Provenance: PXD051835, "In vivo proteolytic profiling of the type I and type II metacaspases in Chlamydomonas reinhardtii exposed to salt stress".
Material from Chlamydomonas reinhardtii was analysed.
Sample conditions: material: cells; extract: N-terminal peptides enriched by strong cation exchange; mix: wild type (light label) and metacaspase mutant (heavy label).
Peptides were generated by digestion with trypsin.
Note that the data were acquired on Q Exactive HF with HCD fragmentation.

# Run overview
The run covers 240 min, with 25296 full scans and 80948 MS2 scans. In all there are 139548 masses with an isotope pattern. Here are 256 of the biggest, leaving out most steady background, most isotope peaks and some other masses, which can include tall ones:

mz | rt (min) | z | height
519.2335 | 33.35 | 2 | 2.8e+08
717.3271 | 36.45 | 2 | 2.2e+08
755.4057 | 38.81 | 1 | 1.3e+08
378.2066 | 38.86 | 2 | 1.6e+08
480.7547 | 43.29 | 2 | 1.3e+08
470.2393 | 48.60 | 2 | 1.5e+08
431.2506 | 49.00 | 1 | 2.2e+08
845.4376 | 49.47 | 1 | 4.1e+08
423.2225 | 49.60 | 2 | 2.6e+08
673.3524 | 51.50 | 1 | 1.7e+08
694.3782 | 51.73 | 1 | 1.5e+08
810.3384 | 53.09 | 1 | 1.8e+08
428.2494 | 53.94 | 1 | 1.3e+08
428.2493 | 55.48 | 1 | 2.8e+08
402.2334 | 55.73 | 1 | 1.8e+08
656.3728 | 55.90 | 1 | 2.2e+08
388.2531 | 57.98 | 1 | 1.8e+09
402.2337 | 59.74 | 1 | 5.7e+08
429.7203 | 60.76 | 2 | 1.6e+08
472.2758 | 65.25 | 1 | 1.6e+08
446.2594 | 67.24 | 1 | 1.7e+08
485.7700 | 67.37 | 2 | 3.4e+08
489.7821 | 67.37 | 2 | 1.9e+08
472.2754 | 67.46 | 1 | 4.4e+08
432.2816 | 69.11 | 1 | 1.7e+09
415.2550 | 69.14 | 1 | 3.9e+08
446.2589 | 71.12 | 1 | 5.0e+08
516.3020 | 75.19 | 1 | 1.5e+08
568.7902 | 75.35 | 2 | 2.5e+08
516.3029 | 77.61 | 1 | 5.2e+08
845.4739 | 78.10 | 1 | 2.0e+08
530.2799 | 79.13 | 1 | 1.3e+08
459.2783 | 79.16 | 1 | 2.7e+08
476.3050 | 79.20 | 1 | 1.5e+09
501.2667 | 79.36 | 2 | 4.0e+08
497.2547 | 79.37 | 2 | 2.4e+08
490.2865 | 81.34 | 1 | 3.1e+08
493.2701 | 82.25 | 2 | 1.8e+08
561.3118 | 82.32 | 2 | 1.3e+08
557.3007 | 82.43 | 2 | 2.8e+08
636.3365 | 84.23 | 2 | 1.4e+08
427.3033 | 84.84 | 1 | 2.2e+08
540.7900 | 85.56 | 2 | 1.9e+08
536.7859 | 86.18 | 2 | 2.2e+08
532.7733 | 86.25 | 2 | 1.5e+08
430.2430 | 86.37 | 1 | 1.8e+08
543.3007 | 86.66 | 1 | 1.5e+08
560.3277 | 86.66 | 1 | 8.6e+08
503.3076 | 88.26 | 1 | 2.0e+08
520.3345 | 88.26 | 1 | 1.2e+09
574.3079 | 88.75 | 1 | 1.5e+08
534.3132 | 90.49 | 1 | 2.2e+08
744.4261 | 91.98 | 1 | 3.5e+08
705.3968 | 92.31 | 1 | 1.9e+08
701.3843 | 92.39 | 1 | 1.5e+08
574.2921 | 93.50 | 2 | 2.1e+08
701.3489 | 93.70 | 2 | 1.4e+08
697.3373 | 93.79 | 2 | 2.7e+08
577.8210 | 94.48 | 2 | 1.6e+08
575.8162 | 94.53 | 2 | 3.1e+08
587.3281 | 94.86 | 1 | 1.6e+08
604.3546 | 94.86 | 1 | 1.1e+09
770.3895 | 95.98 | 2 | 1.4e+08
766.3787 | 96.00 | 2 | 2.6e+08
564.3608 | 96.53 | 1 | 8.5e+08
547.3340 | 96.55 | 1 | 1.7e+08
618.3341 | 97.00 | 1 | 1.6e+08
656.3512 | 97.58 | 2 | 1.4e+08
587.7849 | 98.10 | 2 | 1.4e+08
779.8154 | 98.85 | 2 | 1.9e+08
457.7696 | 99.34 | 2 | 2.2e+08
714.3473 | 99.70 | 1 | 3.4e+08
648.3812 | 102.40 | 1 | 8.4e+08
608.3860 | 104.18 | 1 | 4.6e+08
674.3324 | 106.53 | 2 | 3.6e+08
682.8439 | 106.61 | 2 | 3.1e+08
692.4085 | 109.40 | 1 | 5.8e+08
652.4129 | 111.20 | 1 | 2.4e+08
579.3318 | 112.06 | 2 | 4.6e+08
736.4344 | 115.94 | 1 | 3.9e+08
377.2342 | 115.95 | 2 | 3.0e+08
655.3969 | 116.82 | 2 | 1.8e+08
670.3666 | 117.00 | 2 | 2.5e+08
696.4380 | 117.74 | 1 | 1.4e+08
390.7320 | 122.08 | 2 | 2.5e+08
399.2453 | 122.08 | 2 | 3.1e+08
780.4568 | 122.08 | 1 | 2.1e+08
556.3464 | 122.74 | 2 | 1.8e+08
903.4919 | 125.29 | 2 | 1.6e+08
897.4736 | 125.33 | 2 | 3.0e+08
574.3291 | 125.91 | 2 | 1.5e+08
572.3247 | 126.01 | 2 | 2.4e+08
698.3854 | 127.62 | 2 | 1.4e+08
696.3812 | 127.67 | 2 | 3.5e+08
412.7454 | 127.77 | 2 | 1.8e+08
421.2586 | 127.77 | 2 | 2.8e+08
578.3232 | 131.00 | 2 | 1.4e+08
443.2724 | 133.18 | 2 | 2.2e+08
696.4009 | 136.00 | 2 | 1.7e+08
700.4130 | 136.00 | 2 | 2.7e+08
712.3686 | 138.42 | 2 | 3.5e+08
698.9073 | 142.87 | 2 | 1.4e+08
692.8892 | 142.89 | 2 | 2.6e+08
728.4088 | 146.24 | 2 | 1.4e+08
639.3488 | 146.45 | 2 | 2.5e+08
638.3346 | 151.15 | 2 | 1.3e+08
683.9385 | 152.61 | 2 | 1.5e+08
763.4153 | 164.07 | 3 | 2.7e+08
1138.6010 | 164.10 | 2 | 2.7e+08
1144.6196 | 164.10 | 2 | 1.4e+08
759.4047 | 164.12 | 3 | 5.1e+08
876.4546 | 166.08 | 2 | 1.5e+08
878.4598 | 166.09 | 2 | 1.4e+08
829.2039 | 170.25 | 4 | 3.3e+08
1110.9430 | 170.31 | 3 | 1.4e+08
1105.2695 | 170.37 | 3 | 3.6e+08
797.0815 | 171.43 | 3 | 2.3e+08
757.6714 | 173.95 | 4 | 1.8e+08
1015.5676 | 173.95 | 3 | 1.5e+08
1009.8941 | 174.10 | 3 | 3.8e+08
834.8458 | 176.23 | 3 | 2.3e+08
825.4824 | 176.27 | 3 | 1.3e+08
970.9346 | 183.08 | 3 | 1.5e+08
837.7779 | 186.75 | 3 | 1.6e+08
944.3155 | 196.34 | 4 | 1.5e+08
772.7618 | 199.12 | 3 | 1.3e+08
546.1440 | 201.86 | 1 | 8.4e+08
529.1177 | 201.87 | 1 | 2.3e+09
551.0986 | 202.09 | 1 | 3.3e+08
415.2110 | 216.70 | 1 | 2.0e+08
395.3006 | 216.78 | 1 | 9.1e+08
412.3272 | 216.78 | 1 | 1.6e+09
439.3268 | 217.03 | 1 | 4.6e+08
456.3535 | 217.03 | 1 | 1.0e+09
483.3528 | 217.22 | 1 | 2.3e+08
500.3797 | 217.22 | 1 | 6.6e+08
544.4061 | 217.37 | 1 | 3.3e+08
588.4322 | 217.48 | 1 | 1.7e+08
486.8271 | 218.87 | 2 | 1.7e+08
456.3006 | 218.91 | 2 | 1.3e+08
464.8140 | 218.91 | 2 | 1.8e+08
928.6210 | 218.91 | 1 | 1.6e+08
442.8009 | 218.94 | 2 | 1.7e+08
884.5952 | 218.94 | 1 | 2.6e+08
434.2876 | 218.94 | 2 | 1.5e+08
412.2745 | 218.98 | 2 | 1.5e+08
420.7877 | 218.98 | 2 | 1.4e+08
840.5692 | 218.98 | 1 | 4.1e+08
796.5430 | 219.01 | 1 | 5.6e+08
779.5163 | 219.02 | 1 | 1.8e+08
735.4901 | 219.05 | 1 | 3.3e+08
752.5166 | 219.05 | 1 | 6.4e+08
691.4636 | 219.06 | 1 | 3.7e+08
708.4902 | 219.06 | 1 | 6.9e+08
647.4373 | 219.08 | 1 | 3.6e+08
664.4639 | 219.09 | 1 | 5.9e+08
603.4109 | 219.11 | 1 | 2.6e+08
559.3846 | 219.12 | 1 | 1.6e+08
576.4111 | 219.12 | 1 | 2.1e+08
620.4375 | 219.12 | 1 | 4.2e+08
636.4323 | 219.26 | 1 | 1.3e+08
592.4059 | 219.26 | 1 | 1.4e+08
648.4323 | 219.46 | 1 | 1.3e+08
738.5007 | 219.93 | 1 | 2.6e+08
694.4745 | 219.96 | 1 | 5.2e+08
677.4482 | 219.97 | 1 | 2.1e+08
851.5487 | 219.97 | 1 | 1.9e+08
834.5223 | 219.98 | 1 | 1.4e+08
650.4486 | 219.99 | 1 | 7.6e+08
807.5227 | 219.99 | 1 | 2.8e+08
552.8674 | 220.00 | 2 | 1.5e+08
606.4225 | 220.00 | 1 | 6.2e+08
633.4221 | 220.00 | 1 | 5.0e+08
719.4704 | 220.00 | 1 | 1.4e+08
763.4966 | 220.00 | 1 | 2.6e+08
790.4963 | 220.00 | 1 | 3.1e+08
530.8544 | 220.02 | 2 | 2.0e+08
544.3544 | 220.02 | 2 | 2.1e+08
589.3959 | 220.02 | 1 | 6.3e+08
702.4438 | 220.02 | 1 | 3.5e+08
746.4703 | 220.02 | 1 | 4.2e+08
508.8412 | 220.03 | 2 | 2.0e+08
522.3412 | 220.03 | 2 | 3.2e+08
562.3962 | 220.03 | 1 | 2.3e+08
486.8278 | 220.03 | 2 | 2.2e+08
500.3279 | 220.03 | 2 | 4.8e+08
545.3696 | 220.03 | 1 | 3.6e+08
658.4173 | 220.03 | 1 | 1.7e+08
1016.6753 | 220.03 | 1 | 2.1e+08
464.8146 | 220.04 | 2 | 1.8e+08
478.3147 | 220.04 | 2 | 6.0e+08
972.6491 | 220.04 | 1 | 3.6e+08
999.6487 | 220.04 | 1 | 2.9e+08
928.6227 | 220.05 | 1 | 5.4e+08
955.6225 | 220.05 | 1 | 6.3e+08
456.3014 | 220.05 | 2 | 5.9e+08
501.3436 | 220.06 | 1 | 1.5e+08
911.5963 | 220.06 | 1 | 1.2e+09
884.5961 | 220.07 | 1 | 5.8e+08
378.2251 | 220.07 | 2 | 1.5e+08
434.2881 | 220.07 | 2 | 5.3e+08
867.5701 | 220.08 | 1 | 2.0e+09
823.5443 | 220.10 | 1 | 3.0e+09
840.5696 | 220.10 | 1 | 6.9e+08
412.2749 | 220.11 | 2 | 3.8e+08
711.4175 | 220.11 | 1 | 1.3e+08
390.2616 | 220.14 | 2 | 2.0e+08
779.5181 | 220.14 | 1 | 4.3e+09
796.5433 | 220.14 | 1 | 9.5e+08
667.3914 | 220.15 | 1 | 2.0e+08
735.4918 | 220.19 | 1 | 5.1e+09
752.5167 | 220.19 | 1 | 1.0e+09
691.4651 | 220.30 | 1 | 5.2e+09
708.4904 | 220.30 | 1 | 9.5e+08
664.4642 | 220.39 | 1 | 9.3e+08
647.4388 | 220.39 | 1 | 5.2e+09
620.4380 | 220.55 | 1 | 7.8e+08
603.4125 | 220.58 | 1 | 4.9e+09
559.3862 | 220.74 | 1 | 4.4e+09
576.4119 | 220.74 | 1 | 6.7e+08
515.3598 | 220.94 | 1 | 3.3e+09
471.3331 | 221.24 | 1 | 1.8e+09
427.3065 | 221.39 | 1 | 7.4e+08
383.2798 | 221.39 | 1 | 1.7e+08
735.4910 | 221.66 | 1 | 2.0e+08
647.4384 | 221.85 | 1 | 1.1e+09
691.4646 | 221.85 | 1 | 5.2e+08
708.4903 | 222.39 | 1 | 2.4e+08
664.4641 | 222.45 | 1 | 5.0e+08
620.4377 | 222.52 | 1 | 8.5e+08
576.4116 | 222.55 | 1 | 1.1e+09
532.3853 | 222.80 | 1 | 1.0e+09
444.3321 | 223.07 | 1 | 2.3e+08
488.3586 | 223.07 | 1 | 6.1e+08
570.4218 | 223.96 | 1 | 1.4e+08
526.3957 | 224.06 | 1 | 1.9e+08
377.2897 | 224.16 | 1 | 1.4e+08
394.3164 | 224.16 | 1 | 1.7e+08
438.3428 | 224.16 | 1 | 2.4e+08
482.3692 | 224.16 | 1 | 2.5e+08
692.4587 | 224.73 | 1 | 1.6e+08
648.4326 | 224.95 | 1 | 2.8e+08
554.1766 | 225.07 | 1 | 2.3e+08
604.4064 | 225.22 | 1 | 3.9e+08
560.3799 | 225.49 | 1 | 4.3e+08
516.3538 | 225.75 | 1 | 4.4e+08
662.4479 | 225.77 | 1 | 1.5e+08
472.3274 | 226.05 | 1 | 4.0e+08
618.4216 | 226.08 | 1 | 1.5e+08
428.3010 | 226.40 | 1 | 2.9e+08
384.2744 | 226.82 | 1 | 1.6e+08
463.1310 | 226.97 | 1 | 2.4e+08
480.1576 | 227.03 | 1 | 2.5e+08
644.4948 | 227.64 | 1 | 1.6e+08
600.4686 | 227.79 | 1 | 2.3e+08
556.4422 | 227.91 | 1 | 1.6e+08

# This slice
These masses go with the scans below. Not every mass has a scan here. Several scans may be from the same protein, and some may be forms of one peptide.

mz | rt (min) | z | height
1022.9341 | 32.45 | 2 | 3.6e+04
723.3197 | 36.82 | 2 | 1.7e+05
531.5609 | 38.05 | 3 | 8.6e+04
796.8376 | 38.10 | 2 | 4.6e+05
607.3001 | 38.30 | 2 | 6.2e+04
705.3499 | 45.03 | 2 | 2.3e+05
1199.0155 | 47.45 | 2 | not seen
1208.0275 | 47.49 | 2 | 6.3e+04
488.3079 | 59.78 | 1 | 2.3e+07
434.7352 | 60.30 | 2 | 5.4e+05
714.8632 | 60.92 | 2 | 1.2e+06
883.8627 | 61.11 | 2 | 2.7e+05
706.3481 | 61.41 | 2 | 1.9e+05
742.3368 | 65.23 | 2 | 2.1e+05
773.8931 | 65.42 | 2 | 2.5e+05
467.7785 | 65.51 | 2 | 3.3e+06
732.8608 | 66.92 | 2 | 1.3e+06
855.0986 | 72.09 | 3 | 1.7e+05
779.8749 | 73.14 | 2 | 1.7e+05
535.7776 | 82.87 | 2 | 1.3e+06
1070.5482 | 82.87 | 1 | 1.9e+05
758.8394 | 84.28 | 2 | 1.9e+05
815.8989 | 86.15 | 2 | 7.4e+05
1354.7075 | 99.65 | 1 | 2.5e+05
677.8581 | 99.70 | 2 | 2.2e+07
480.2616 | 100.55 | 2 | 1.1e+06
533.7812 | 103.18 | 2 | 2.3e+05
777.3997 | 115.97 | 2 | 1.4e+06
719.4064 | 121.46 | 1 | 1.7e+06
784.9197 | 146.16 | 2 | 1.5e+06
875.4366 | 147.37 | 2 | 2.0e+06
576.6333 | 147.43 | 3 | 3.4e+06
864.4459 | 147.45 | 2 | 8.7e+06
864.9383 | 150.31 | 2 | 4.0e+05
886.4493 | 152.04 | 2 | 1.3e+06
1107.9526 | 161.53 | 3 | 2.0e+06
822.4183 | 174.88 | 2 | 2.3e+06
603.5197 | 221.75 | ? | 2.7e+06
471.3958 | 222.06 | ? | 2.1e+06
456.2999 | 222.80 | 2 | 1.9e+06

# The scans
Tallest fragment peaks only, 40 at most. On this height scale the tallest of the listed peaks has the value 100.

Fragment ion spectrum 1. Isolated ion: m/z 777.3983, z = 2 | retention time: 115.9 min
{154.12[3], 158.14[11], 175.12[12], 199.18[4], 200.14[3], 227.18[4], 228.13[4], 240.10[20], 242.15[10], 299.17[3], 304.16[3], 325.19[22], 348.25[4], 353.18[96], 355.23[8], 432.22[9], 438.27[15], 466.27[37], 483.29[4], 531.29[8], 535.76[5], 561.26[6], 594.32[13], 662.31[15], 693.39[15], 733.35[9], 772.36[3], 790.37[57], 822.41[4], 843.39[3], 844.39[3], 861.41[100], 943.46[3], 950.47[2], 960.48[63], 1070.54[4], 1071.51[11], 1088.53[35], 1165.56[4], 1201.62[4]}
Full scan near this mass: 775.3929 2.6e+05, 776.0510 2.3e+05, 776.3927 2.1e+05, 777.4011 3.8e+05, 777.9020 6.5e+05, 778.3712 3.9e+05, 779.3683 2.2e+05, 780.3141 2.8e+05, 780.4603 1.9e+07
Labelled peaks:
mz,ion
175.12,y1
304.16,y2
432.22,y3
561.26,y4
662.31,y5
733.35,y6
790.37,y7
861.41,y8
960.48,y9
1088.53,y10
1201.62,y11
240.10,b2
353.18,b3
466.27,b4
594.32,b5
693.39,b6
772.36,y7-H2O
843.39,y8-H2O
844.39,y8-NH3
1071.51,y10-NH3
535.76,y10-H2O++
325.19,a3
438.27,a4
199.18,internal-LL-CO
200.14,internal-QV-CO
227.18,internal-LL
228.13,internal-QV
242.15,internal-QL
299.17,internal-QVA
355.23,internal-QLL
483.29,internal-QLLQ
Possible peptides:
- [-17.0265]-QQLLQVAGATEQER - 0.99

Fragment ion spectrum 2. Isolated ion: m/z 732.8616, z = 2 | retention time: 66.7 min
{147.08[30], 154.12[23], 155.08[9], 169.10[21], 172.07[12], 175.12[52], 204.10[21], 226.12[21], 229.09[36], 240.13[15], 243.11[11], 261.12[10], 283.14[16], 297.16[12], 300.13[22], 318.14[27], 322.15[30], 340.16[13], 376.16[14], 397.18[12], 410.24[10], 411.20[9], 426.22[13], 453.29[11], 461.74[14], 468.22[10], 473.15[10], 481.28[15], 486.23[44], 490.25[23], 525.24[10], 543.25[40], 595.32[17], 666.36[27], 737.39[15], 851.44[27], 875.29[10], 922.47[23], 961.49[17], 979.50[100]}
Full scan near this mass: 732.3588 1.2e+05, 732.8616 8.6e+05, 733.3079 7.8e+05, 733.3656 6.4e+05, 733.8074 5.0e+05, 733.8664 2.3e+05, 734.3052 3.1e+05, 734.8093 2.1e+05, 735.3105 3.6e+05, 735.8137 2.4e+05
Labelled peaks:
mz,ion
147.08,y2
204.10,y3
261.12,y4
318.14,y5
486.23,y7
543.25,y8
169.10,b2
240.13,b3
481.28,b6
595.32,b8
666.36,b9
737.39,b10
851.44,b12
922.47,b13
979.50,b14
243.11,y4-H2O
961.49,b14-H2O
155.08,internal-GP
172.07,internal-GGG
226.12,internal-AGP
229.09,internal-GGGG
283.14,internal-GAGP
297.16,internal-PAAG
340.16,internal-PAGGG
397.18,internal-PAGGGG
410.24,internal-PAAGL
Possible peptides:
- APAAGLGGAAGGAGPAGGGGA - 0.99

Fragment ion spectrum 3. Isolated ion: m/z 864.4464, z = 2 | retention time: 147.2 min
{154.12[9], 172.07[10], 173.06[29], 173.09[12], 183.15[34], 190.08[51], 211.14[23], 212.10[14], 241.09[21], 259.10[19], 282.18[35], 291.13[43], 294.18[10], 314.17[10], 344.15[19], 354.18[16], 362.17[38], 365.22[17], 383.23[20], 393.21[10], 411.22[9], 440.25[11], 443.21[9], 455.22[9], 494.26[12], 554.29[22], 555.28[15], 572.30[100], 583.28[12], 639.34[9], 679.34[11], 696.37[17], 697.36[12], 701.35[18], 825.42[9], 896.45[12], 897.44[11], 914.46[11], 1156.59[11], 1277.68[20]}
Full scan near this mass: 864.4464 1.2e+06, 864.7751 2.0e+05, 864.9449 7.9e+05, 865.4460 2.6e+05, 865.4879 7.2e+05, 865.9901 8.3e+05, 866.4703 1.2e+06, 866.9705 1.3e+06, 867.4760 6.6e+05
Labelled peaks:
mz,ion
190.08,y2
291.13,y3
362.17,y4
572.30,y6
701.35,y7
172.07,b2
259.10,b3
914.46,b9
1156.59,b11
173.06,y2-NH3
344.15,y4-H2O
554.29,y6-H2O
555.28,y6-NH3
241.09,b3-H2O
354.18,b4-H2O
583.28,b6-H2O
696.37,b7-H2O
697.36,b7-NH3
896.45,b9-H2O
897.44,b9-NH3
173.09,internal-AT
183.15,internal-PI-CO
211.14,internal-PI
282.18,internal-PIA
314.17,internal-IEA
383.23,internal-PIAT
411.22,internal-ALEP
440.25,internal-PIATG
443.21,internal-EALE
Possible peptides:
- GNSIQTIEALEPIATGN - 0.99

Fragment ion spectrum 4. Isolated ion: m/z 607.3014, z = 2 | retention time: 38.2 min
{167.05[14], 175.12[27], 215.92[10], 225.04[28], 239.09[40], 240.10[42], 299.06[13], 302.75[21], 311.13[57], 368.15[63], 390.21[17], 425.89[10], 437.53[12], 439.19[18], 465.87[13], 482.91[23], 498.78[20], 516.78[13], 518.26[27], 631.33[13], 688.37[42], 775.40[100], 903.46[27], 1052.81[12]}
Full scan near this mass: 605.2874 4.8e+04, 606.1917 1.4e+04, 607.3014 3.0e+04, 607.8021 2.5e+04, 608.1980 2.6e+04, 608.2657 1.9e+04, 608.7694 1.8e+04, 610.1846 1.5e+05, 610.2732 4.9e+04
Labelled peaks:
mz,ion
175.12,y1
390.21,y3
518.26,y4
688.37,y6
775.40,y7
903.46,y9
240.10,b2
311.13,b3
368.15,b4
439.19,b5
Possible peptides:
- [-17.0265]-QQAGASGLQSQR - 0.99

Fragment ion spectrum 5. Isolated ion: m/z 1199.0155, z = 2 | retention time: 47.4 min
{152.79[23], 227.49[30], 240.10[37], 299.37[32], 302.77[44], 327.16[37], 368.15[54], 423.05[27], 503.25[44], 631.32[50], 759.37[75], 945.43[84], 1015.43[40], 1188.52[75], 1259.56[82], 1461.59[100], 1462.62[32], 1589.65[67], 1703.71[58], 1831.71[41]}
Labelled peaks:
mz,ion
503.25,y5
631.32,y7
759.37,y9
945.43,y11
1188.52,y14
1259.56,y15
1461.59,y17
1589.65,y19
1703.71,y20
1015.43,y24++
240.10,b2
368.15,b3
327.16,internal-QPT
Possible peptides:
- [-17.0265]-QQQPTGANGASDAGGEGEGAGAGAAER - 0.90

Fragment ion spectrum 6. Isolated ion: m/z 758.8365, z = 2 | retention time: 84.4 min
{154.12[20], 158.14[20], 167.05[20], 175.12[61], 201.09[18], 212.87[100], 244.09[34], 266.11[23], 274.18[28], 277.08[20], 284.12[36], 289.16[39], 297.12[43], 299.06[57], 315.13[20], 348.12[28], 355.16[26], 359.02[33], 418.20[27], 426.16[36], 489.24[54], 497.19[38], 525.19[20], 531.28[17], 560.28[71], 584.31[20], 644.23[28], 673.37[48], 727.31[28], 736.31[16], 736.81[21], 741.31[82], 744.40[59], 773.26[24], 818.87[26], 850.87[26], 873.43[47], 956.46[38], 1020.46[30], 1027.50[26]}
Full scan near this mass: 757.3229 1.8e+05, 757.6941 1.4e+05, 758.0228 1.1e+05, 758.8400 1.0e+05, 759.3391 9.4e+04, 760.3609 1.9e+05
Labelled peaks:
mz,ion
175.12,y1
289.16,y2
418.20,y3
489.24,y4
560.28,y5
673.37,y6
744.40,y7
873.43,y8
1020.46,y9
297.12,b3
426.16,b4
497.19,b5
644.23,b6
773.26,b7
201.09,internal-EA
244.09,internal-NE
277.08,internal-M[+15.9949]E
315.13,internal-ANE
348.12,internal-EAM[+15.9949]
Possible peptides:
- [-17.0265]-QANEAM[+15.9949]EALAAENR - 0.99

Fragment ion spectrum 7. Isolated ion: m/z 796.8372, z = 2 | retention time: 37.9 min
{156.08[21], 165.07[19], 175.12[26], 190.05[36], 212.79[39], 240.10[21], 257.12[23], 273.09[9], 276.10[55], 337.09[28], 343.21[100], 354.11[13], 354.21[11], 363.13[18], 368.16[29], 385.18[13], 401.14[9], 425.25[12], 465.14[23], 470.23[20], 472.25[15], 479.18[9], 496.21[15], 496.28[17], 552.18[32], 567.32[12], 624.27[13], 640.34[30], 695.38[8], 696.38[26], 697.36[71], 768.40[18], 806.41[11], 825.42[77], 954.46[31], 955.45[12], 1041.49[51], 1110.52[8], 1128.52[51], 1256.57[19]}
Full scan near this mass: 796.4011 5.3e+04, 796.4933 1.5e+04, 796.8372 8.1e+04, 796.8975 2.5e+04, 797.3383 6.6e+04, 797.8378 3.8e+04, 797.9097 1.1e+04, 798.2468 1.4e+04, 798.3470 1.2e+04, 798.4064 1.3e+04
Labelled peaks:
mz,ion
175.12,y1
343.21,y3
472.25,y4
640.34,y6
697.36,y7
768.40,y8
825.42,y9
954.46,y10
1041.49,y11
1128.52,y12
190.05,b1
337.09,b2
465.14,b3
552.18,b4
1110.52,y12-H2O
273.09,b2-CH4SO
401.14,b3-CH4SO
276.10,internal-M[+15.9949]Q
363.13,internal-M[+15.9949]QS
Possible peptides:
- [+42.0106]-M[+15.9949]M[+15.9949]QSSEGAGPAEPAR - 0.99

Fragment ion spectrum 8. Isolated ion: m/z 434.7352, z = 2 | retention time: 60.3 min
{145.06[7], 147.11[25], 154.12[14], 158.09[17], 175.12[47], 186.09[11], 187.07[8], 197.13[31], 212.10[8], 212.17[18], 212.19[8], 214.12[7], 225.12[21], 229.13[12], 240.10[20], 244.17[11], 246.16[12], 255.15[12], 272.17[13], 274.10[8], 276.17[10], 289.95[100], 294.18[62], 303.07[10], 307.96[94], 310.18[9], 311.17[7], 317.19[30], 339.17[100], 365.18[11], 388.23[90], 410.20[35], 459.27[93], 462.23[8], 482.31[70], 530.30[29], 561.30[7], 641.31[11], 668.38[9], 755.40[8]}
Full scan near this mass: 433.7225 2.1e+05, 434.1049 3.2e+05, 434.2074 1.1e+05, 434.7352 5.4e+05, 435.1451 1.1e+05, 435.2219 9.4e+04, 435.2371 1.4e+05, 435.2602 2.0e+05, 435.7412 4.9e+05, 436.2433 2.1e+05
Labelled peaks:
mz,ion
175.12,y1
246.16,y2
317.19,y3
388.23,y4
459.27,y5
530.30,y6
225.12,b2
339.17,b3
410.20,b4
158.09,y1-NH3
229.13,y2-NH3
197.13,a2
311.17,a3
186.09,internal-NA
214.12,internal-AAA
Possible peptides:
- [-17.0265]-QLNAAAAAR - 0.99

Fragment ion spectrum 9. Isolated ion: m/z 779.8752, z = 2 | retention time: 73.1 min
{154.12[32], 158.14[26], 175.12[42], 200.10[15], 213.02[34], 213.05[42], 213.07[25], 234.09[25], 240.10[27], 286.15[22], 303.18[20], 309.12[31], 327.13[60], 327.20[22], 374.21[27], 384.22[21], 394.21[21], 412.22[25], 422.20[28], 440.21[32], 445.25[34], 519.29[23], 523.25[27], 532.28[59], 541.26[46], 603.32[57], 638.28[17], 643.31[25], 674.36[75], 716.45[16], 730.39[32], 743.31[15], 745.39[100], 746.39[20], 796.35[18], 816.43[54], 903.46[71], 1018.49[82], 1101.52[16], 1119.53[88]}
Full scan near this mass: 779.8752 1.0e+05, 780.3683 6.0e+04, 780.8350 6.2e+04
Labelled peaks:
mz,ion
175.12,y1
303.18,y2
374.21,y3
445.25,y4
532.28,y5
603.32,y6
674.36,y7
745.39,y8
816.43,y9
903.46,y10
1018.49,y11
1119.53,y12
240.10,b2
327.13,b3
440.21,b4
541.26,b5
743.31,b7
286.15,y2-NH3
1101.52,y12-H2O
309.12,b3-H2O
422.20,b4-H2O
523.25,b5-H2O
638.28,b6-H2O
796.35,b8-H2O
412.22,a4
200.10,internal-AQ
Possible peptides:
- [-17.0265]-QQSLTDSAAAASAAQR - 0.99

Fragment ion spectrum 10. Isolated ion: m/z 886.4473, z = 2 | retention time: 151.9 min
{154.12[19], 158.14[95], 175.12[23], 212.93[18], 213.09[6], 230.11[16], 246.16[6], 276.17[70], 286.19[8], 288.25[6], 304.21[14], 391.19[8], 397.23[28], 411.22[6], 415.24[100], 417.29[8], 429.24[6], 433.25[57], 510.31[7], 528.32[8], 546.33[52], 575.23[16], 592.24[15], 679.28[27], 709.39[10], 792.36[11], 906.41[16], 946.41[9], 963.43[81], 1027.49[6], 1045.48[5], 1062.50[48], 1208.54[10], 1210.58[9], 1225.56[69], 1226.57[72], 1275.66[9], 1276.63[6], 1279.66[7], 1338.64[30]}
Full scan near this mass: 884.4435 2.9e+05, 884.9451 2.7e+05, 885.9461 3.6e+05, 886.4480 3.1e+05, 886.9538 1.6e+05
Labelled peaks: no assignments
Possible peptides: none found

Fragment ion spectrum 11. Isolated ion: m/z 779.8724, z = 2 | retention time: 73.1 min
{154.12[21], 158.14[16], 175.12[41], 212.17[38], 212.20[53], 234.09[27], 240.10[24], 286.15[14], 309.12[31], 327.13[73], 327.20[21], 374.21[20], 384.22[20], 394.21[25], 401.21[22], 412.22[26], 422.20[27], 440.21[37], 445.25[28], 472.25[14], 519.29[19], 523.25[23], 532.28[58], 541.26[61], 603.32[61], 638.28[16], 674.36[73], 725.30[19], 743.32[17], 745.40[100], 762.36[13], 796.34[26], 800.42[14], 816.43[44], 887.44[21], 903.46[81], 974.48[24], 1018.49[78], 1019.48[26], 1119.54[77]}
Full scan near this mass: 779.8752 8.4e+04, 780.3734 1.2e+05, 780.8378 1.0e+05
Same precursor as scan 9 and at about the same time. The peaks in common include scan 9's y5, y6, y7, y8, y9, y10, y11 and y12.
Labelled peaks:
mz,ion
175.12,y1
374.21,y3
445.25,y4
532.28,y5
603.32,y6
674.36,y7
745.40,y8
816.43,y9
903.46,y10
1018.49,y11
1119.54,y12
240.10,b2
327.13,b3
440.21,b4
541.26,b5
743.32,b7
286.15,y2-NH3
309.12,b3-H2O
422.20,b4-H2O
523.25,b5-H2O
638.28,b6-H2O
725.30,b7-H2O
796.34,b8-H2O
412.22,a4
Possible peptides:
- [-17.0265]-QQSLTDSAAAASAAQR - 0.99

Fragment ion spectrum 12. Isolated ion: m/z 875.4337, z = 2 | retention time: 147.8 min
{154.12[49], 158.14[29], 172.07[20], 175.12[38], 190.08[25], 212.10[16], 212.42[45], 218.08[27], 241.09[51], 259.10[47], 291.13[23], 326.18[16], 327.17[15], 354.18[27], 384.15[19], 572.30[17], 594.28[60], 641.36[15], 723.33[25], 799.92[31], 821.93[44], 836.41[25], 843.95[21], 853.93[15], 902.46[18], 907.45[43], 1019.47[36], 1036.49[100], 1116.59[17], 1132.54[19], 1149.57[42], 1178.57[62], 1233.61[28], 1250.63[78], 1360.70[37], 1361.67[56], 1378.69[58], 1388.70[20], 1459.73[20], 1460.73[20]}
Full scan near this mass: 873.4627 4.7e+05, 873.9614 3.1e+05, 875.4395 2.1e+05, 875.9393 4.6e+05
Against scan 3, the neutral mass is about 21.97 Da heavier. Recurring here: scan 3's b2, b3, y2, y3 and y6. Moved by the same mass: scan 3's b11 to 1178.57, y7 to 723.33.
Labelled peaks:
mz,ion
190.08,y2
291.13,y3
572.30,y6
723.33,y7
836.41,y8
907.45,y9
1036.49,y10
1149.57,y11
1250.63,y12
1378.69,y13
172.07,b2
259.10,b3
1178.57,b11
1388.70,b13
1459.73,b14
1019.47,y10-NH3
1132.54,y11-NH3
1233.61,y12-NH3
1361.67,y13-NH3
241.09,b3-H2O
354.18,b4-H2O
1360.70,a13
1460.73,b14 isotope
Possible peptides:
- GNSIQTIEALEPIATGN with a sodium ion in place of a proton (+21.982 Da) (unlocalised) - 0.90

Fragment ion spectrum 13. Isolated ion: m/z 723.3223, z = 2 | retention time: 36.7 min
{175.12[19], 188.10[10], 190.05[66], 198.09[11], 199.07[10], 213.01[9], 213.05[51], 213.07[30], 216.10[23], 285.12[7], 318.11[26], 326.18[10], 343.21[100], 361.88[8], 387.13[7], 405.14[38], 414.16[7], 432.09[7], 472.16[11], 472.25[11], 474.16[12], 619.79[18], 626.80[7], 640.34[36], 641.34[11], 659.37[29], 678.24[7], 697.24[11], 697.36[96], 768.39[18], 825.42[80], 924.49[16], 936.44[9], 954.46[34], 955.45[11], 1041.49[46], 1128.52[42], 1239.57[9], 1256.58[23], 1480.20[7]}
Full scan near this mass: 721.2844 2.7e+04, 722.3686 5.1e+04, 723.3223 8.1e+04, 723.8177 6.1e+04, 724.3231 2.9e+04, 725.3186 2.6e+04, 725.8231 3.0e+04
Against scan 7, the neutral mass is about 147.03 Da lighter. The peaks in common include scan 7's y4, y6, y7, y8, y9, y10, y11 and y12. Moved by the same mass: scan 7's b3 to 318.11 (b2 here), b4 to 405.14 (b3 here).
Labelled peaks:
mz,ion
175.12,y1
343.21,y3
472.25,y4
640.34,y6
697.36,y7
768.39,y8
825.42,y9
954.46,y10
1041.49,y11
1128.52,y12
1256.58,y13
190.05,b1
318.11,b2
405.14,b3
678.24,b6
326.18,y3-NH3
936.44,y10-H2O
1239.57,y13-NH3
619.79,y13-H2O++
387.13,b3-H2O
474.16,b4-H2O
188.10,internal-QS-CO
198.09,internal-QS-H2O
216.10,internal-QS
Possible peptides:
- [+42.0106]-M[+15.9949]QSSEGAGPAEPAR - 0.99

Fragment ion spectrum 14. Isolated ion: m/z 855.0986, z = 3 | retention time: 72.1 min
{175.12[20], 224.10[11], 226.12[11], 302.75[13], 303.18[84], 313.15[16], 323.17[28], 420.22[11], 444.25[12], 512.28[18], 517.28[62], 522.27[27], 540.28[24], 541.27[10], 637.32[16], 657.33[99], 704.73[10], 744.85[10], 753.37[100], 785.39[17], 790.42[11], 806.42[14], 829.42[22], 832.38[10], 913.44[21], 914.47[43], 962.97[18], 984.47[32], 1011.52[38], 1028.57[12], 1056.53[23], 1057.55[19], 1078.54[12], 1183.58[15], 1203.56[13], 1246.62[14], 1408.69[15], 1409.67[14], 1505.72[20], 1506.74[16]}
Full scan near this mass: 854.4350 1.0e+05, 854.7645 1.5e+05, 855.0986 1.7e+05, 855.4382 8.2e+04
Labelled peaks:
mz,ion
175.12,y1
303.18,y2
657.33,y6
785.39,y7
913.44,y8
984.47,y9
1183.58,y11
1408.69,y13
1505.72,y14
753.37,y14++
914.47,y17++
962.97,y18++
1011.52,y19++
540.28,b7
637.32,b8
1056.53,b12
744.85,y14-NH3++
522.27,b7-H2O
512.28,a7
226.12,internal-PQ
313.15,internal-APGS
323.17,internal-PPQ
420.22,internal-PPPQ
517.28,internal-PPPPQ
Possible peptides:
- GVAPGSAPPPPQPPQAQAQQPAADQR as its M+2 isotope - 0.90

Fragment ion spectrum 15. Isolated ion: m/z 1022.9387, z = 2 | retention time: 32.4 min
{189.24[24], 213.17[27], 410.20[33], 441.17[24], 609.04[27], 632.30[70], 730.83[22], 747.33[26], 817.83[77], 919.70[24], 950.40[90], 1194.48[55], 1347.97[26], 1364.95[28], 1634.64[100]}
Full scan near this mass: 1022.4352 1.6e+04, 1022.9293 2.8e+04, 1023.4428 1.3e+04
Labelled peaks:
mz,ion
632.30,y8
747.33,y9
1194.48,y14
1634.64,y19
817.83,y19++
950.40,y22++
410.20,b5
Possible peptides:
- SGPPAPGNGDSGSTDDGTGAGGGR as its M+1 isotope - 0.60

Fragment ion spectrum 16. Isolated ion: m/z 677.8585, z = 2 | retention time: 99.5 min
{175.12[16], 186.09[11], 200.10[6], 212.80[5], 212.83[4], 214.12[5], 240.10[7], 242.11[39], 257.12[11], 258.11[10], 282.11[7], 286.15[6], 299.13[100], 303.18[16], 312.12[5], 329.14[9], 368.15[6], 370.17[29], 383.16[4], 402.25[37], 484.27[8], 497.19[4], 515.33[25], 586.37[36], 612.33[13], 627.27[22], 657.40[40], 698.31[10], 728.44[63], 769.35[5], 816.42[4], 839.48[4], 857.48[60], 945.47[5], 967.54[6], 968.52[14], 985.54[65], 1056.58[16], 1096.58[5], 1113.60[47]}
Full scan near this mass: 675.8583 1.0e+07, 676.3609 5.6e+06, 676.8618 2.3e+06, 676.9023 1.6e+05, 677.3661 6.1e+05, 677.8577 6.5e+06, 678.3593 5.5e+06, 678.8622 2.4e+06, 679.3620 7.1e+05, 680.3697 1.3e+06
Labelled peaks:
mz,ion
175.12,y1
303.18,y2
402.25,y3
515.33,y4
586.37,y5
657.40,y6
728.44,y7
857.48,y8
985.54,y9
1056.58,y10
1113.60,y11
242.11,b2
299.13,b3
370.17,b4
627.27,b6
698.31,b7
769.35,b8
286.15,y2-NH3
839.48,y8-H2O
968.52,y9-NH3
484.27,y9-H2O++
1096.58,y11-NH3
612.33,y12-H2O++
282.11,b3-NH3
214.12,a2
186.09,internal-QG
200.10,internal-AQ
240.10,internal-QE-H2O
257.12,internal-QGA
258.11,internal-QE
329.14,internal-AQE
Possible peptides:
- [+42.0106]-AQGAQEAAAIVQR - 0.99

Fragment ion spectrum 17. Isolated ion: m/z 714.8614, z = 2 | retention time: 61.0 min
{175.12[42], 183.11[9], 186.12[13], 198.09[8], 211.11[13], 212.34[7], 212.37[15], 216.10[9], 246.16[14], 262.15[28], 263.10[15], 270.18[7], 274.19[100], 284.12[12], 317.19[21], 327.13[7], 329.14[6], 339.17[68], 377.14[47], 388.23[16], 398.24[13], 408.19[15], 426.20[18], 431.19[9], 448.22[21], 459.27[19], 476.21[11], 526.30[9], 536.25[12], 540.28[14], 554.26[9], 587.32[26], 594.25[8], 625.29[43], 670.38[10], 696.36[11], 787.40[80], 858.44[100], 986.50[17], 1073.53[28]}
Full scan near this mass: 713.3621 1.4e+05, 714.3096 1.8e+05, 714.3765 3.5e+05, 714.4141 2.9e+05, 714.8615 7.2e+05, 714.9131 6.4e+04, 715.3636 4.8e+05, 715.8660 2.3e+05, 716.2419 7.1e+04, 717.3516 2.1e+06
Labelled peaks:
mz,ion
175.12,y1
246.16,y2
317.19,y3
388.23,y4
459.27,y5
587.32,y6
787.40,y8
858.44,y9
986.50,y10
1073.53,y11
211.11,b2-NH3
339.17,b3-NH3
426.20,b4-NH3
554.26,b5-NH3
625.29,b6-NH3
198.09,internal-QS-H2O
216.10,internal-QS
329.14,internal-AEQ
Possible peptides:
- QVQSQAAEQAAAAR - 0.99

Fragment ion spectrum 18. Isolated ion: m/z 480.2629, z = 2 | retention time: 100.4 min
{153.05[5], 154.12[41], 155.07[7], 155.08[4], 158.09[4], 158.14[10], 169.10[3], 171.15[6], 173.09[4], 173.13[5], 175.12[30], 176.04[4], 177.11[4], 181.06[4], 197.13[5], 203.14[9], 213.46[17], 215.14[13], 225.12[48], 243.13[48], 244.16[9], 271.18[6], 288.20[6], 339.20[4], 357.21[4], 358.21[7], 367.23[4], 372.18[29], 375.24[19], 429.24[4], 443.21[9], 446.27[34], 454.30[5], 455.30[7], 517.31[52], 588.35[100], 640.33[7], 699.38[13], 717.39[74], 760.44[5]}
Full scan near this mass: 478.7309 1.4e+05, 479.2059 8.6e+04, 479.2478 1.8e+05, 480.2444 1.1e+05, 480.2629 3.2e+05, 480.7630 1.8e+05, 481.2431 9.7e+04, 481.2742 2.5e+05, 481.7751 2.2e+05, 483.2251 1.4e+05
Labelled peaks:
mz,ion
175.12,y1
288.20,y2
375.24,y3
446.27,y4
517.31,y5
588.35,y6
717.39,y7
243.13,b2
372.18,b3
443.21,b4
158.09,y1-NH3
271.18,y2-NH3
358.21,y3-NH3
429.24,y4-NH3
699.38,y7-H2O
225.12,b2-H2O
215.14,a2
Possible peptides:
- [+42.0106]-SIEAAASLR - 0.99

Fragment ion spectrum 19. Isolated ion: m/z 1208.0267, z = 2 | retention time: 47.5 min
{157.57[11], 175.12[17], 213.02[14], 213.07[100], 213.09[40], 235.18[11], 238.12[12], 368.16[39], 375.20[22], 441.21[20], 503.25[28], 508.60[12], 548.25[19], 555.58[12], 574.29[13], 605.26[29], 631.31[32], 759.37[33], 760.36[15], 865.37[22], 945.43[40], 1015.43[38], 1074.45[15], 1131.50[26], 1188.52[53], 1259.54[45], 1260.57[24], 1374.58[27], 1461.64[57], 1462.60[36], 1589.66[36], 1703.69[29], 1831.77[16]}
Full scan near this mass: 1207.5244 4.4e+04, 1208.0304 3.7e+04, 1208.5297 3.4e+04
Labelled peaks:
mz,ion
175.12,y1
375.20,y3
503.25,y5
574.29,y6
631.31,y7
759.37,y9
945.43,y11
1131.50,y13
1188.52,y14
1259.54,y15
1374.58,y16
1461.64,y17
1589.66,y19
1703.69,y20
1831.77,y22
1015.43,y24++
368.16,b3-NH3
865.37,b9-NH3
441.21,internal-PTGAN
Possible peptides:
- QQQPTGANGASDAGGEGEGAGAGAAER as its M+1 isotope - 0.65
- Q[+0.9840]QQPTGANGASDAGGEGEGAGAGAAER - 0.25
- QQ[+0.9840]QPTGANGASDAGGEGEGAGAGAAER - 0.05
The 1 Da shift has two readings: isotope or deamidation.

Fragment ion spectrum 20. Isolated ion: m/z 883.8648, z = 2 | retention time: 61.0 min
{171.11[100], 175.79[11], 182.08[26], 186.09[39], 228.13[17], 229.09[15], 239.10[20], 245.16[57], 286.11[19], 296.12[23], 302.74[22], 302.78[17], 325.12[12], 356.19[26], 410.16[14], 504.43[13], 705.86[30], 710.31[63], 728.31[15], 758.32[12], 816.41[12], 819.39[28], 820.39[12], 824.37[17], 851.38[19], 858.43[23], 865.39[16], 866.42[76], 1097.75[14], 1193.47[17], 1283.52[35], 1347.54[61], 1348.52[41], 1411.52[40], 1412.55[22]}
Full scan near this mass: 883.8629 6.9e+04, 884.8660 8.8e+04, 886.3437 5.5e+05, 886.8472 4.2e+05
Labelled peaks:
mz,ion
182.08,y1
239.10,y2
296.12,y3
410.16,y5
1411.52,y18
171.11,b2
228.13,b3
356.19,b4
851.38,b10-NH3
1283.52,b16-NH3
229.09,internal-GGGG
Possible peptides:
- GLGQPGPGGM[+15.9949]GGGGM[+15.9949]GGGGGGY - 0.85

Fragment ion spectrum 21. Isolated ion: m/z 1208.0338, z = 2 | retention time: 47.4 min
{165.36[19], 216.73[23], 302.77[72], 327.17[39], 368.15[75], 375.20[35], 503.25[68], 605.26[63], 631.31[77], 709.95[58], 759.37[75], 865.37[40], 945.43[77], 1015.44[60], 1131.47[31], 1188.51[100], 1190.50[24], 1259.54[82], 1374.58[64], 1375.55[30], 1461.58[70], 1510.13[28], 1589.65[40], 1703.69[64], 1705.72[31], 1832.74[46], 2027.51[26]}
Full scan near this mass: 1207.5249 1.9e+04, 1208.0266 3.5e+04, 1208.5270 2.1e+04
Labelled peaks:
mz,ion
375.20,y3
503.25,y5
631.31,y7
759.37,y9
945.43,y11
1188.51,y14
1259.54,y15
1374.58,y16
1461.58,y17
1589.65,y19
1703.69,y20
1015.44,y24++
368.15,b3-NH3
865.37,b9-NH3
327.17,internal-QPT
Possible peptides:
- QQQPTGANGASDAGGEGEGAGAGAAER as its M+1 isotope - 0.70
- Q[+0.9840]QQPTGANGASDAGGEGEGAGAGAAER - 0.15
- QQQPTGAN[+0.9840]GASDAGGEGEGAGAGAAER - 0.05
The 1 Da shift has two readings: isotope or deamidation.

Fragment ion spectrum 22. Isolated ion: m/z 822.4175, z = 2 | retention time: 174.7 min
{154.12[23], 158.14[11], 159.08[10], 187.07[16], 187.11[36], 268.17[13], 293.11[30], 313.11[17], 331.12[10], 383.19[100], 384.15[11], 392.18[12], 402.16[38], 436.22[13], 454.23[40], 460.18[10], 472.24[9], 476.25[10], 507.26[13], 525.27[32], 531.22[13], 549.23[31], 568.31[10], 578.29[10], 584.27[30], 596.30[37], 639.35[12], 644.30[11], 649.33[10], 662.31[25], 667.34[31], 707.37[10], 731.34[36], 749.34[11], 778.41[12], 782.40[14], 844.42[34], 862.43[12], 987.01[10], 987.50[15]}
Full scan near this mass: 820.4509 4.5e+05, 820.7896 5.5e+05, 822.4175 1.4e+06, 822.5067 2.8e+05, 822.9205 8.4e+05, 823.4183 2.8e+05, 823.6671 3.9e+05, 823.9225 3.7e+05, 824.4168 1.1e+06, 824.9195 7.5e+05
Labelled peaks:
mz,ion
187.11,y2
782.40,y9
187.07,b2
331.12,b4
402.16,b5
549.23,b6
662.31,b7
862.43,b9
667.34,y8-H2O
313.11,b4-H2O
384.15,b5-H2O
531.22,b6-H2O
644.30,b7-H2O
731.34,b8-H2O
844.42,b9-H2O
159.08,a2
268.17,internal-IPG
383.19,internal-PGLD
454.23,internal-PGLDA
525.27,internal-PGLDAA
Possible peptides:
- DASGAFLSIPGLDAAAAP - 0.90

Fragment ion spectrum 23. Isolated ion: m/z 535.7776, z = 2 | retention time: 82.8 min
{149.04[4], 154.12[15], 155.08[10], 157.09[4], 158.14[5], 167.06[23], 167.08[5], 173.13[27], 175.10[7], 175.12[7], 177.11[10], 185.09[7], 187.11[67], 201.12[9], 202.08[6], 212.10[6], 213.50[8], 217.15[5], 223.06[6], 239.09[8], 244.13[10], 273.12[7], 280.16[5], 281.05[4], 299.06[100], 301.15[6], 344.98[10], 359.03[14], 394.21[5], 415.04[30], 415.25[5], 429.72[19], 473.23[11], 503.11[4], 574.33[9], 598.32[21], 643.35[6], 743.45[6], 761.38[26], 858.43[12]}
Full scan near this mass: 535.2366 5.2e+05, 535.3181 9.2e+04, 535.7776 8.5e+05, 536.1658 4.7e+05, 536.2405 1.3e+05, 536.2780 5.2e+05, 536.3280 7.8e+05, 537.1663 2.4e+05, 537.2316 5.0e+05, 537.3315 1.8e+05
Labelled peaks:
mz,ion
187.11,y2
244.13,y3
301.15,y4
598.32,y7
201.12,b2
473.23,b5
173.13,a2
212.10,internal-GGP
273.12,internal-SNA
Possible peptides:
- SLSNAPSLGGPA - 0.90

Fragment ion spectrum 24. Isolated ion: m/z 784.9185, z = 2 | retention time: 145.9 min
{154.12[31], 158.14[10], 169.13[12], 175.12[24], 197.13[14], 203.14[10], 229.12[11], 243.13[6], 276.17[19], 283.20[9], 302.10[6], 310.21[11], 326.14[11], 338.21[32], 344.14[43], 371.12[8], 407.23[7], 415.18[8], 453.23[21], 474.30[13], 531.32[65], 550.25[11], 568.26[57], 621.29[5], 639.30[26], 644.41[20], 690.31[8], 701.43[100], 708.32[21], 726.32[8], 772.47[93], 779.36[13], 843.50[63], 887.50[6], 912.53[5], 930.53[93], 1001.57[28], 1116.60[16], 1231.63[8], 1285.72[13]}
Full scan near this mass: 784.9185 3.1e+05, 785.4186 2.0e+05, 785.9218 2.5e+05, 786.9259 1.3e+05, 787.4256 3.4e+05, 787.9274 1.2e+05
Labelled peaks: no assignments
Possible peptides: no confident match

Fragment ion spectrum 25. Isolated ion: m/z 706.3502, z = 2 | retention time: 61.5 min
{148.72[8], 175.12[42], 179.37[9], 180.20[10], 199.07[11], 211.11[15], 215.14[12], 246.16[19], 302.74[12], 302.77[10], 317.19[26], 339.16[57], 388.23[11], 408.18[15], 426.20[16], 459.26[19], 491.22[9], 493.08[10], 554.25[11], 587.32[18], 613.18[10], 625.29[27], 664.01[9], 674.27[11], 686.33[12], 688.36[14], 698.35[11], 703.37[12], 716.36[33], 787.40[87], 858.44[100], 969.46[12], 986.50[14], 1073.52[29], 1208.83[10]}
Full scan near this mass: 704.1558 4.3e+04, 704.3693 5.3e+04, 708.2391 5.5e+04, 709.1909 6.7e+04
Against scan 17, the neutral mass is about 17.02 Da lighter. Recurring here: scan 17's y3, y4, y5, y6, y8, y9, y10 and y11.
Labelled peaks:
mz,ion
175.12,y1
246.16,y2
317.19,y3
388.23,y4
459.26,y5
587.32,y6
716.36,y7
787.40,y8
858.44,y9
986.50,y10
1073.52,y11
211.11,b2
339.16,b3
426.20,b4
554.25,b5
625.29,b6
698.35,y7-H2O
969.46,y10-NH3
408.18,b4-H2O
Possible peptides:
- [-17.0265]-QVQSQAAEQAAAAR - 0.99

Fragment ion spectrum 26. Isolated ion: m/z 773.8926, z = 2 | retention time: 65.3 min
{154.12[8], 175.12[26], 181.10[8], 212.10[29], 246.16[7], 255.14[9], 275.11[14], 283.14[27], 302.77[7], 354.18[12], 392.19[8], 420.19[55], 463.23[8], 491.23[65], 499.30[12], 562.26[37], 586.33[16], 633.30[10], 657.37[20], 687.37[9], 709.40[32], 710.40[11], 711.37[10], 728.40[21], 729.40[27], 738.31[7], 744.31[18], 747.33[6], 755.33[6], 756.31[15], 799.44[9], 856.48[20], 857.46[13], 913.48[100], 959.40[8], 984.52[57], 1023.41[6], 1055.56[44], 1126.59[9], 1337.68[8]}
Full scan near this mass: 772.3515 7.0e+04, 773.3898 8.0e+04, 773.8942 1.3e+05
Labelled peaks:
mz,ion
175.12,y1
246.16,y2
499.30,b4
729.40,b6
913.48,b8
711.37,b6-H2O
Possible peptides:
- KDRVETSPEQMAR - 0.30

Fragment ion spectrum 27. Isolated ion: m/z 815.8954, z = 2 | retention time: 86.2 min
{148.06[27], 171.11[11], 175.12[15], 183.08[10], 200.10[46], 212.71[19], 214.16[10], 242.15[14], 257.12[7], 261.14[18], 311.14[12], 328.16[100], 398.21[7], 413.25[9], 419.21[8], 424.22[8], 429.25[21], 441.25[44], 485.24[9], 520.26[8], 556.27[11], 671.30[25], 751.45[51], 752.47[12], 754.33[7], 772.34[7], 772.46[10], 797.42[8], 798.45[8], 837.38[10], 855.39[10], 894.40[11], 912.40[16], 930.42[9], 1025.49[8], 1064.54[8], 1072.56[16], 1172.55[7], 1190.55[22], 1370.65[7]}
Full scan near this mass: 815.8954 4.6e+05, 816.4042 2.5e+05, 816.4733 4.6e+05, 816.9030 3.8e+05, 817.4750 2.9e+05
Labelled peaks:
mz,ion
148.06,y1
261.14,y2
419.21,y4
520.26,y5
1190.55,y13
200.10,b2
328.16,b3
441.25,b4
797.42,b8
1370.65,b15
1172.55,y13-H2O
183.08,b2-NH3
311.14,b3-NH3
424.22,b4-NH3
413.25,a4
171.11,internal-GL
214.16,internal-QL-CO
242.15,internal-QL
257.12,internal-QQ
485.24,internal-PASTGA
Possible peptides:
- AQQLPASTGAADTTGLE - 0.99

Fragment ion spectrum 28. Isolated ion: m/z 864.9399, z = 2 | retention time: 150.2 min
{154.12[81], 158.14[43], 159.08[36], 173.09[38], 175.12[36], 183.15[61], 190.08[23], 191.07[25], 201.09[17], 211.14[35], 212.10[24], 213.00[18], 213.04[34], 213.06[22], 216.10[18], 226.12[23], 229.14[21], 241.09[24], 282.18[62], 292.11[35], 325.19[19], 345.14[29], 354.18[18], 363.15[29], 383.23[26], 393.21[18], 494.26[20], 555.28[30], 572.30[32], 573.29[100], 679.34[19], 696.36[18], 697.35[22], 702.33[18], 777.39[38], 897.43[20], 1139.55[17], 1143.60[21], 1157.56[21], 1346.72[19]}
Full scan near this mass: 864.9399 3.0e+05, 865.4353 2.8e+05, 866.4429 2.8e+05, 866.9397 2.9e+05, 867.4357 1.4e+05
Against scan 3, this peptide measures about 0.99 Da heavier. Moved by the same mass: scan 3's y2 to 191.07, y3 to 292.11, y4 to 363.15, y6 to 573.29, y7 to 702.33.
Labelled peaks:
mz,ion
191.07,y2
292.11,y3
363.15,y4
573.29,y6
702.33,y7
345.14,y4-H2O
555.28,y6-H2O
241.09,b3-H2O
354.18,b4-H2O
696.36,b7-H2O
697.35,b7-NH3
897.43,b9-NH3
1139.55,b11-NH3
282.18,internal-PIA
383.23,internal-PIAT
Possible peptides:
- GNSIQTIEALEPIATGN[+0.9840] - 0.80

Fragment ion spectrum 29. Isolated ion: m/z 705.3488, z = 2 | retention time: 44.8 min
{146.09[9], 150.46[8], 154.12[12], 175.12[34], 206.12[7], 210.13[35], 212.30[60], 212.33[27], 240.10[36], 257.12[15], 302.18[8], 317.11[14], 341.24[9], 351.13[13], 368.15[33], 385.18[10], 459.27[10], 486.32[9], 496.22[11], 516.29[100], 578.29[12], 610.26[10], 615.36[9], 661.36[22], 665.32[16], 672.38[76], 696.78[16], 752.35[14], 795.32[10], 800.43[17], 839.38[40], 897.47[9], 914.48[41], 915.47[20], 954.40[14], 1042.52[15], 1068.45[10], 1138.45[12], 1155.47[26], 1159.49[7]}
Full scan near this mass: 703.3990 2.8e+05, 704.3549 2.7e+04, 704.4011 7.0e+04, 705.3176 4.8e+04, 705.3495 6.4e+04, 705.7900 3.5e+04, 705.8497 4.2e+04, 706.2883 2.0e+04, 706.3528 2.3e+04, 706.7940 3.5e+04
Labelled peaks:
mz,ion
175.12,y1
459.27,y5
516.29,y6
615.36,y7
672.38,y8
800.43,y9
914.48,y10
1042.52,y11
240.10,b2
368.15,b3
496.22,b4
610.26,b5
897.47,y10-NH3
351.13,b3-NH3
257.12,internal-QQ
385.18,internal-QQQ
Possible peptides:
- [-17.0265]-QQQQNQGVGGGGLR - 0.99

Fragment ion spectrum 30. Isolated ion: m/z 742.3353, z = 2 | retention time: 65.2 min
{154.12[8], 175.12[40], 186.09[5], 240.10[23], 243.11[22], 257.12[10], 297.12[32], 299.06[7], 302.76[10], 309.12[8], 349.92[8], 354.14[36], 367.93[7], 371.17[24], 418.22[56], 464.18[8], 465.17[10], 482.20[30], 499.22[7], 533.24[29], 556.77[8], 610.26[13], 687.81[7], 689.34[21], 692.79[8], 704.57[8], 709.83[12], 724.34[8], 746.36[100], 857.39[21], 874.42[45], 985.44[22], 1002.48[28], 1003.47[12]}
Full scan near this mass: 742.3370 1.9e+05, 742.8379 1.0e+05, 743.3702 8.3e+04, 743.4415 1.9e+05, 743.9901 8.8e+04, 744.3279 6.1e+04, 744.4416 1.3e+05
Labelled peaks:
mz,ion
175.12,y1
418.22,y3
533.24,y4
689.34,y6
746.36,y7
874.42,y8
1002.48,y9
240.10,b2
297.12,b3
354.14,b4
482.20,b5
610.26,b6
857.39,y8-NH3
985.44,y9-NH3
556.77,y10-H2O++
464.18,b5-H2O
465.17,b5-NH3
186.09,internal-QG
243.11,internal-QGG
257.12,internal-QQ
371.17,internal-QGGQ
Possible peptides:
- [-17.0265]-QQGGQQQGGVDGWR - 0.99

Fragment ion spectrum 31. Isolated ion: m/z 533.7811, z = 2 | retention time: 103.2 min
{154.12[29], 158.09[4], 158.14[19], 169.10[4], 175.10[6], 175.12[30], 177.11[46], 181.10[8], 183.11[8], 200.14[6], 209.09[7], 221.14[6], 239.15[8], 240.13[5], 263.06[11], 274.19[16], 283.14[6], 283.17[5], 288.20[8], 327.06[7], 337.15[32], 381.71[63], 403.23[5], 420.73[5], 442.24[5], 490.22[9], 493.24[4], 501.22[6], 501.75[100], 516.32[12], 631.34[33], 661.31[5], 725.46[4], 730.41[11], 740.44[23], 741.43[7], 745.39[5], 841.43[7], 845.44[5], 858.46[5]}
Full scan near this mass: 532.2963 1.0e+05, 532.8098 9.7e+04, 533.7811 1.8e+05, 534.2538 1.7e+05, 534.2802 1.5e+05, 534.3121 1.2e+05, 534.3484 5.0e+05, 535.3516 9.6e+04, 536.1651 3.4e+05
Labelled peaks:
mz,ion
175.12,y1
274.19,y2
403.23,y3
516.32,y4
631.34,y5
730.41,y6
858.46,y7
209.09,b2
337.15,b3
158.09,y1-NH3
841.43,y7-NH3
420.73,y7-H2O++
181.10,a2
Possible peptides:
- [-17.0265]-QPQVDLEVR - 0.99

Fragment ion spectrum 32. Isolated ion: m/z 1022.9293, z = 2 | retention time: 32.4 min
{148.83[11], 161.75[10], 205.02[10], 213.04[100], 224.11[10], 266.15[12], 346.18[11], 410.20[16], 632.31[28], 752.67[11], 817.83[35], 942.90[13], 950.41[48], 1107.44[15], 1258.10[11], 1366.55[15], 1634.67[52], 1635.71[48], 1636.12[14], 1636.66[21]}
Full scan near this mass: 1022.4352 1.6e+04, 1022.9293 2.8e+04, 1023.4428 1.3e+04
Labelled peaks:
mz,ion
346.18,y4
632.31,y8
1366.55,y16
1634.67,y19
817.83,y19++
950.41,y22++
410.20,b5
266.15,internal-PPA
Possible peptides:
- SGPPAPGNGDSGSTDDGTGAGGGR as its M+1 isotope - 0.90

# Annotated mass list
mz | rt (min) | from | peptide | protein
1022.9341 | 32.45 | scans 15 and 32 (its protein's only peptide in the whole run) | SGPPAPGNGDSGSTDDGTGAGGGR as its M+1 isotope | Uncharacterized protein (A0A2K3E002) (rests on one peptide)
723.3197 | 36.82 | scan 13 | [+42.0106]-M[+15.9949]QSSEGAGPAEPAR | UspA domain-containing protein (A0A2K3CZ86)
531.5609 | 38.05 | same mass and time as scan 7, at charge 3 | [+42.0106]-M[+15.9949]M[+15.9949]QSSEGAGPAEPAR | UspA domain-containing protein (A0A2K3CZ86)
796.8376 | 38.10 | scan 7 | [+42.0106]-M[+15.9949]M[+15.9949]QSSEGAGPAEPAR | UspA domain-containing protein (A0A2K3CZ86)
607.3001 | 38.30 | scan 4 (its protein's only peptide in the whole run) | [-17.0265]-QQAGASGLQSQR | RING-type domain-containing protein (A0A2K3DLA8) (rests on one peptide)
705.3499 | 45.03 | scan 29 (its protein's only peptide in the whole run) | [-17.0265]-QQQQNQGVGGGGLR | UBC core domain-containing protein (A0A2K3D9Q5) (rests on one peptide)
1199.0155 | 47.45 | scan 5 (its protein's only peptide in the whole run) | [-17.0265]-QQQPTGANGASDAGGEGEGAGAGAAER | DEAD box RNA helicase (A0A2K3CUX2) (rests on one peptide)
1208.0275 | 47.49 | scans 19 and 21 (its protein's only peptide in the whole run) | QQQPTGANGASDAGGEGEGAGAGAAER as its M+1 isotope (uncertain) | DEAD box RNA helicase (A0A2K3CUX2) (rests on one peptide)
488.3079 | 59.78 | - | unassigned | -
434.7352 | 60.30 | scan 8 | [-17.0265]-QLNAAAAAR | D-threonine aldolase (A0A1C9ZZ39)
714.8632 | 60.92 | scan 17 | QVQSQAAEQAAAAR | Uncharacterized protein (A0A2K3D3B3)
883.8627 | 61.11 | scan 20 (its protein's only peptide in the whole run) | GLGQPGPGGM[+15.9949]GGGGM[+15.9949]GGGGGGY | RWP-RK domain-containing protein (A0A2K3DDQ8) (rests on one peptide)
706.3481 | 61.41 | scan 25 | [-17.0265]-QVQSQAAEQAAAAR | Uncharacterized protein (A0A2K3D3B3)
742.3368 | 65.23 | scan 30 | [-17.0265]-QQGGQQQGGVDGWR | D-threonine aldolase (A0A1C9ZZ39)
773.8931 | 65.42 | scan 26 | KDRVETSPEQMAR (only a guess) | -
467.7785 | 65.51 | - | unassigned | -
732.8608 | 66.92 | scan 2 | APAAGLGGAAGGAGPAGGGGA | RING-type E3 ubiquitin transferase (A0A2K3E4D2)
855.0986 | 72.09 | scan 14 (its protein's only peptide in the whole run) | GVAPGSAPPPPQPPQAQAQQPAADQR as its M+2 isotope | HECT-type E3 ubiquitin transferase (A0A2K3DIG8) (rests on one peptide)
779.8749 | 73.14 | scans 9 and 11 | [-17.0265]-QQSLTDSAAAASAAQR | Uncharacterized protein (A0A2K3DNN1)
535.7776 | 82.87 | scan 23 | SLSNAPSLGGPA | UspA domain-containing protein (A0A2K3CZ86)
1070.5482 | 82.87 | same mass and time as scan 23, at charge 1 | SLSNAPSLGGPA | UspA domain-containing protein (A0A2K3CZ86)
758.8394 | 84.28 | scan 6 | [-17.0265]-QANEAM[+15.9949]EALAAENR | Uncharacterized protein (A0A2K3DNN1)
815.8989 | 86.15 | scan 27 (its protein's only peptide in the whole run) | AQQLPASTGAADTTGLE | Uncharacterized protein (A0A2K3DG04) (rests on one peptide)
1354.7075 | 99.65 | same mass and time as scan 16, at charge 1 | [+42.0106]-AQGAQEAAAIVQR | Uncharacterized protein (A8IGZ3)
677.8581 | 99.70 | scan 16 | [+42.0106]-AQGAQEAAAIVQR | Uncharacterized protein (A8IGZ3)
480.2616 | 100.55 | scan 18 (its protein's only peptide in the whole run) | [+42.0106]-SIEAAASLR | Uncharacterized protein (A0A2K3E8F3) (rests on one peptide)
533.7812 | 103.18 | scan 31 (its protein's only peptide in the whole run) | [-17.0265]-QPQVDLEVR | Uncharacterized protein (A0A2K3DHT5) (rests on one peptide)
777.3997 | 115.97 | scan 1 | [-17.0265]-QQLLQVAGATEQER | RING-type E3 ubiquitin transferase (A0A2K3E4D2)
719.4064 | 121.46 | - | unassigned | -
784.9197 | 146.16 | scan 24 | unassigned | -
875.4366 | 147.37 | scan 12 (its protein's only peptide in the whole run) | GNSIQTIEALEPIATGN with a sodium ion in place of a proton (+21.982 Da) (unlocalised) | Small nuclear ribonucleoprotein G (A8HRS8) (rests on one peptide)
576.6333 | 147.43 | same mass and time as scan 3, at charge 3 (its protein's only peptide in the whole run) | GNSIQTIEALEPIATGN | Small nuclear ribonucleoprotein G (A8HRS8) (rests on one peptide)
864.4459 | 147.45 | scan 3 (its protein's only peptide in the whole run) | GNSIQTIEALEPIATGN | Small nuclear ribonucleoprotein G (A8HRS8) (rests on one peptide)
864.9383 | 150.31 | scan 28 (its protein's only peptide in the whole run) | GNSIQTIEALEPIATGN[+0.9840] (uncertain) | Small nuclear ribonucleoprotein G (A8HRS8), if the peptide is right (rests on one peptide)
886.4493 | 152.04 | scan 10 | unassigned | -
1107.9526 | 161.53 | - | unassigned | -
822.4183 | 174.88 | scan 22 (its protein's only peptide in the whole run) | DASGAFLSIPGLDAAAAP | DUF952 domain-containing protein (A0A2K3DMR1) (rests on one peptide)
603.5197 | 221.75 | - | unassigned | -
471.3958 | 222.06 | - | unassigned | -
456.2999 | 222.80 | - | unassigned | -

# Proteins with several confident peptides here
- Scans 1 and 2: 2 peptides of RING-type E3 ubiquitin transferase (CHLRE_02g142286v5, A0A2K3E4D2). These scans cover residues 722-735 and 1009-1029 of its 1029 residues.
- Scans 6, 9 and 11: 2 peptides of Uncharacterized protein (CHLRE_06g275950v5, A0A2K3DNN1). These scans cover residues 1006-1019 and 1945-1960 of its 2136 residues.
- Scans 7, 13 and 23: 3 peptides of UspA domain-containing protein (CHLRE_13g565250v5, A0A2K3CZ86). These scans cover residues 1-15 and 212-223 of its 223 residues.
- Scans 8 and 30: 2 peptides of D-threonine aldolase (A0A1C9ZZ39). These scans cover residues 156-164 and 401-414 of its 428 residues.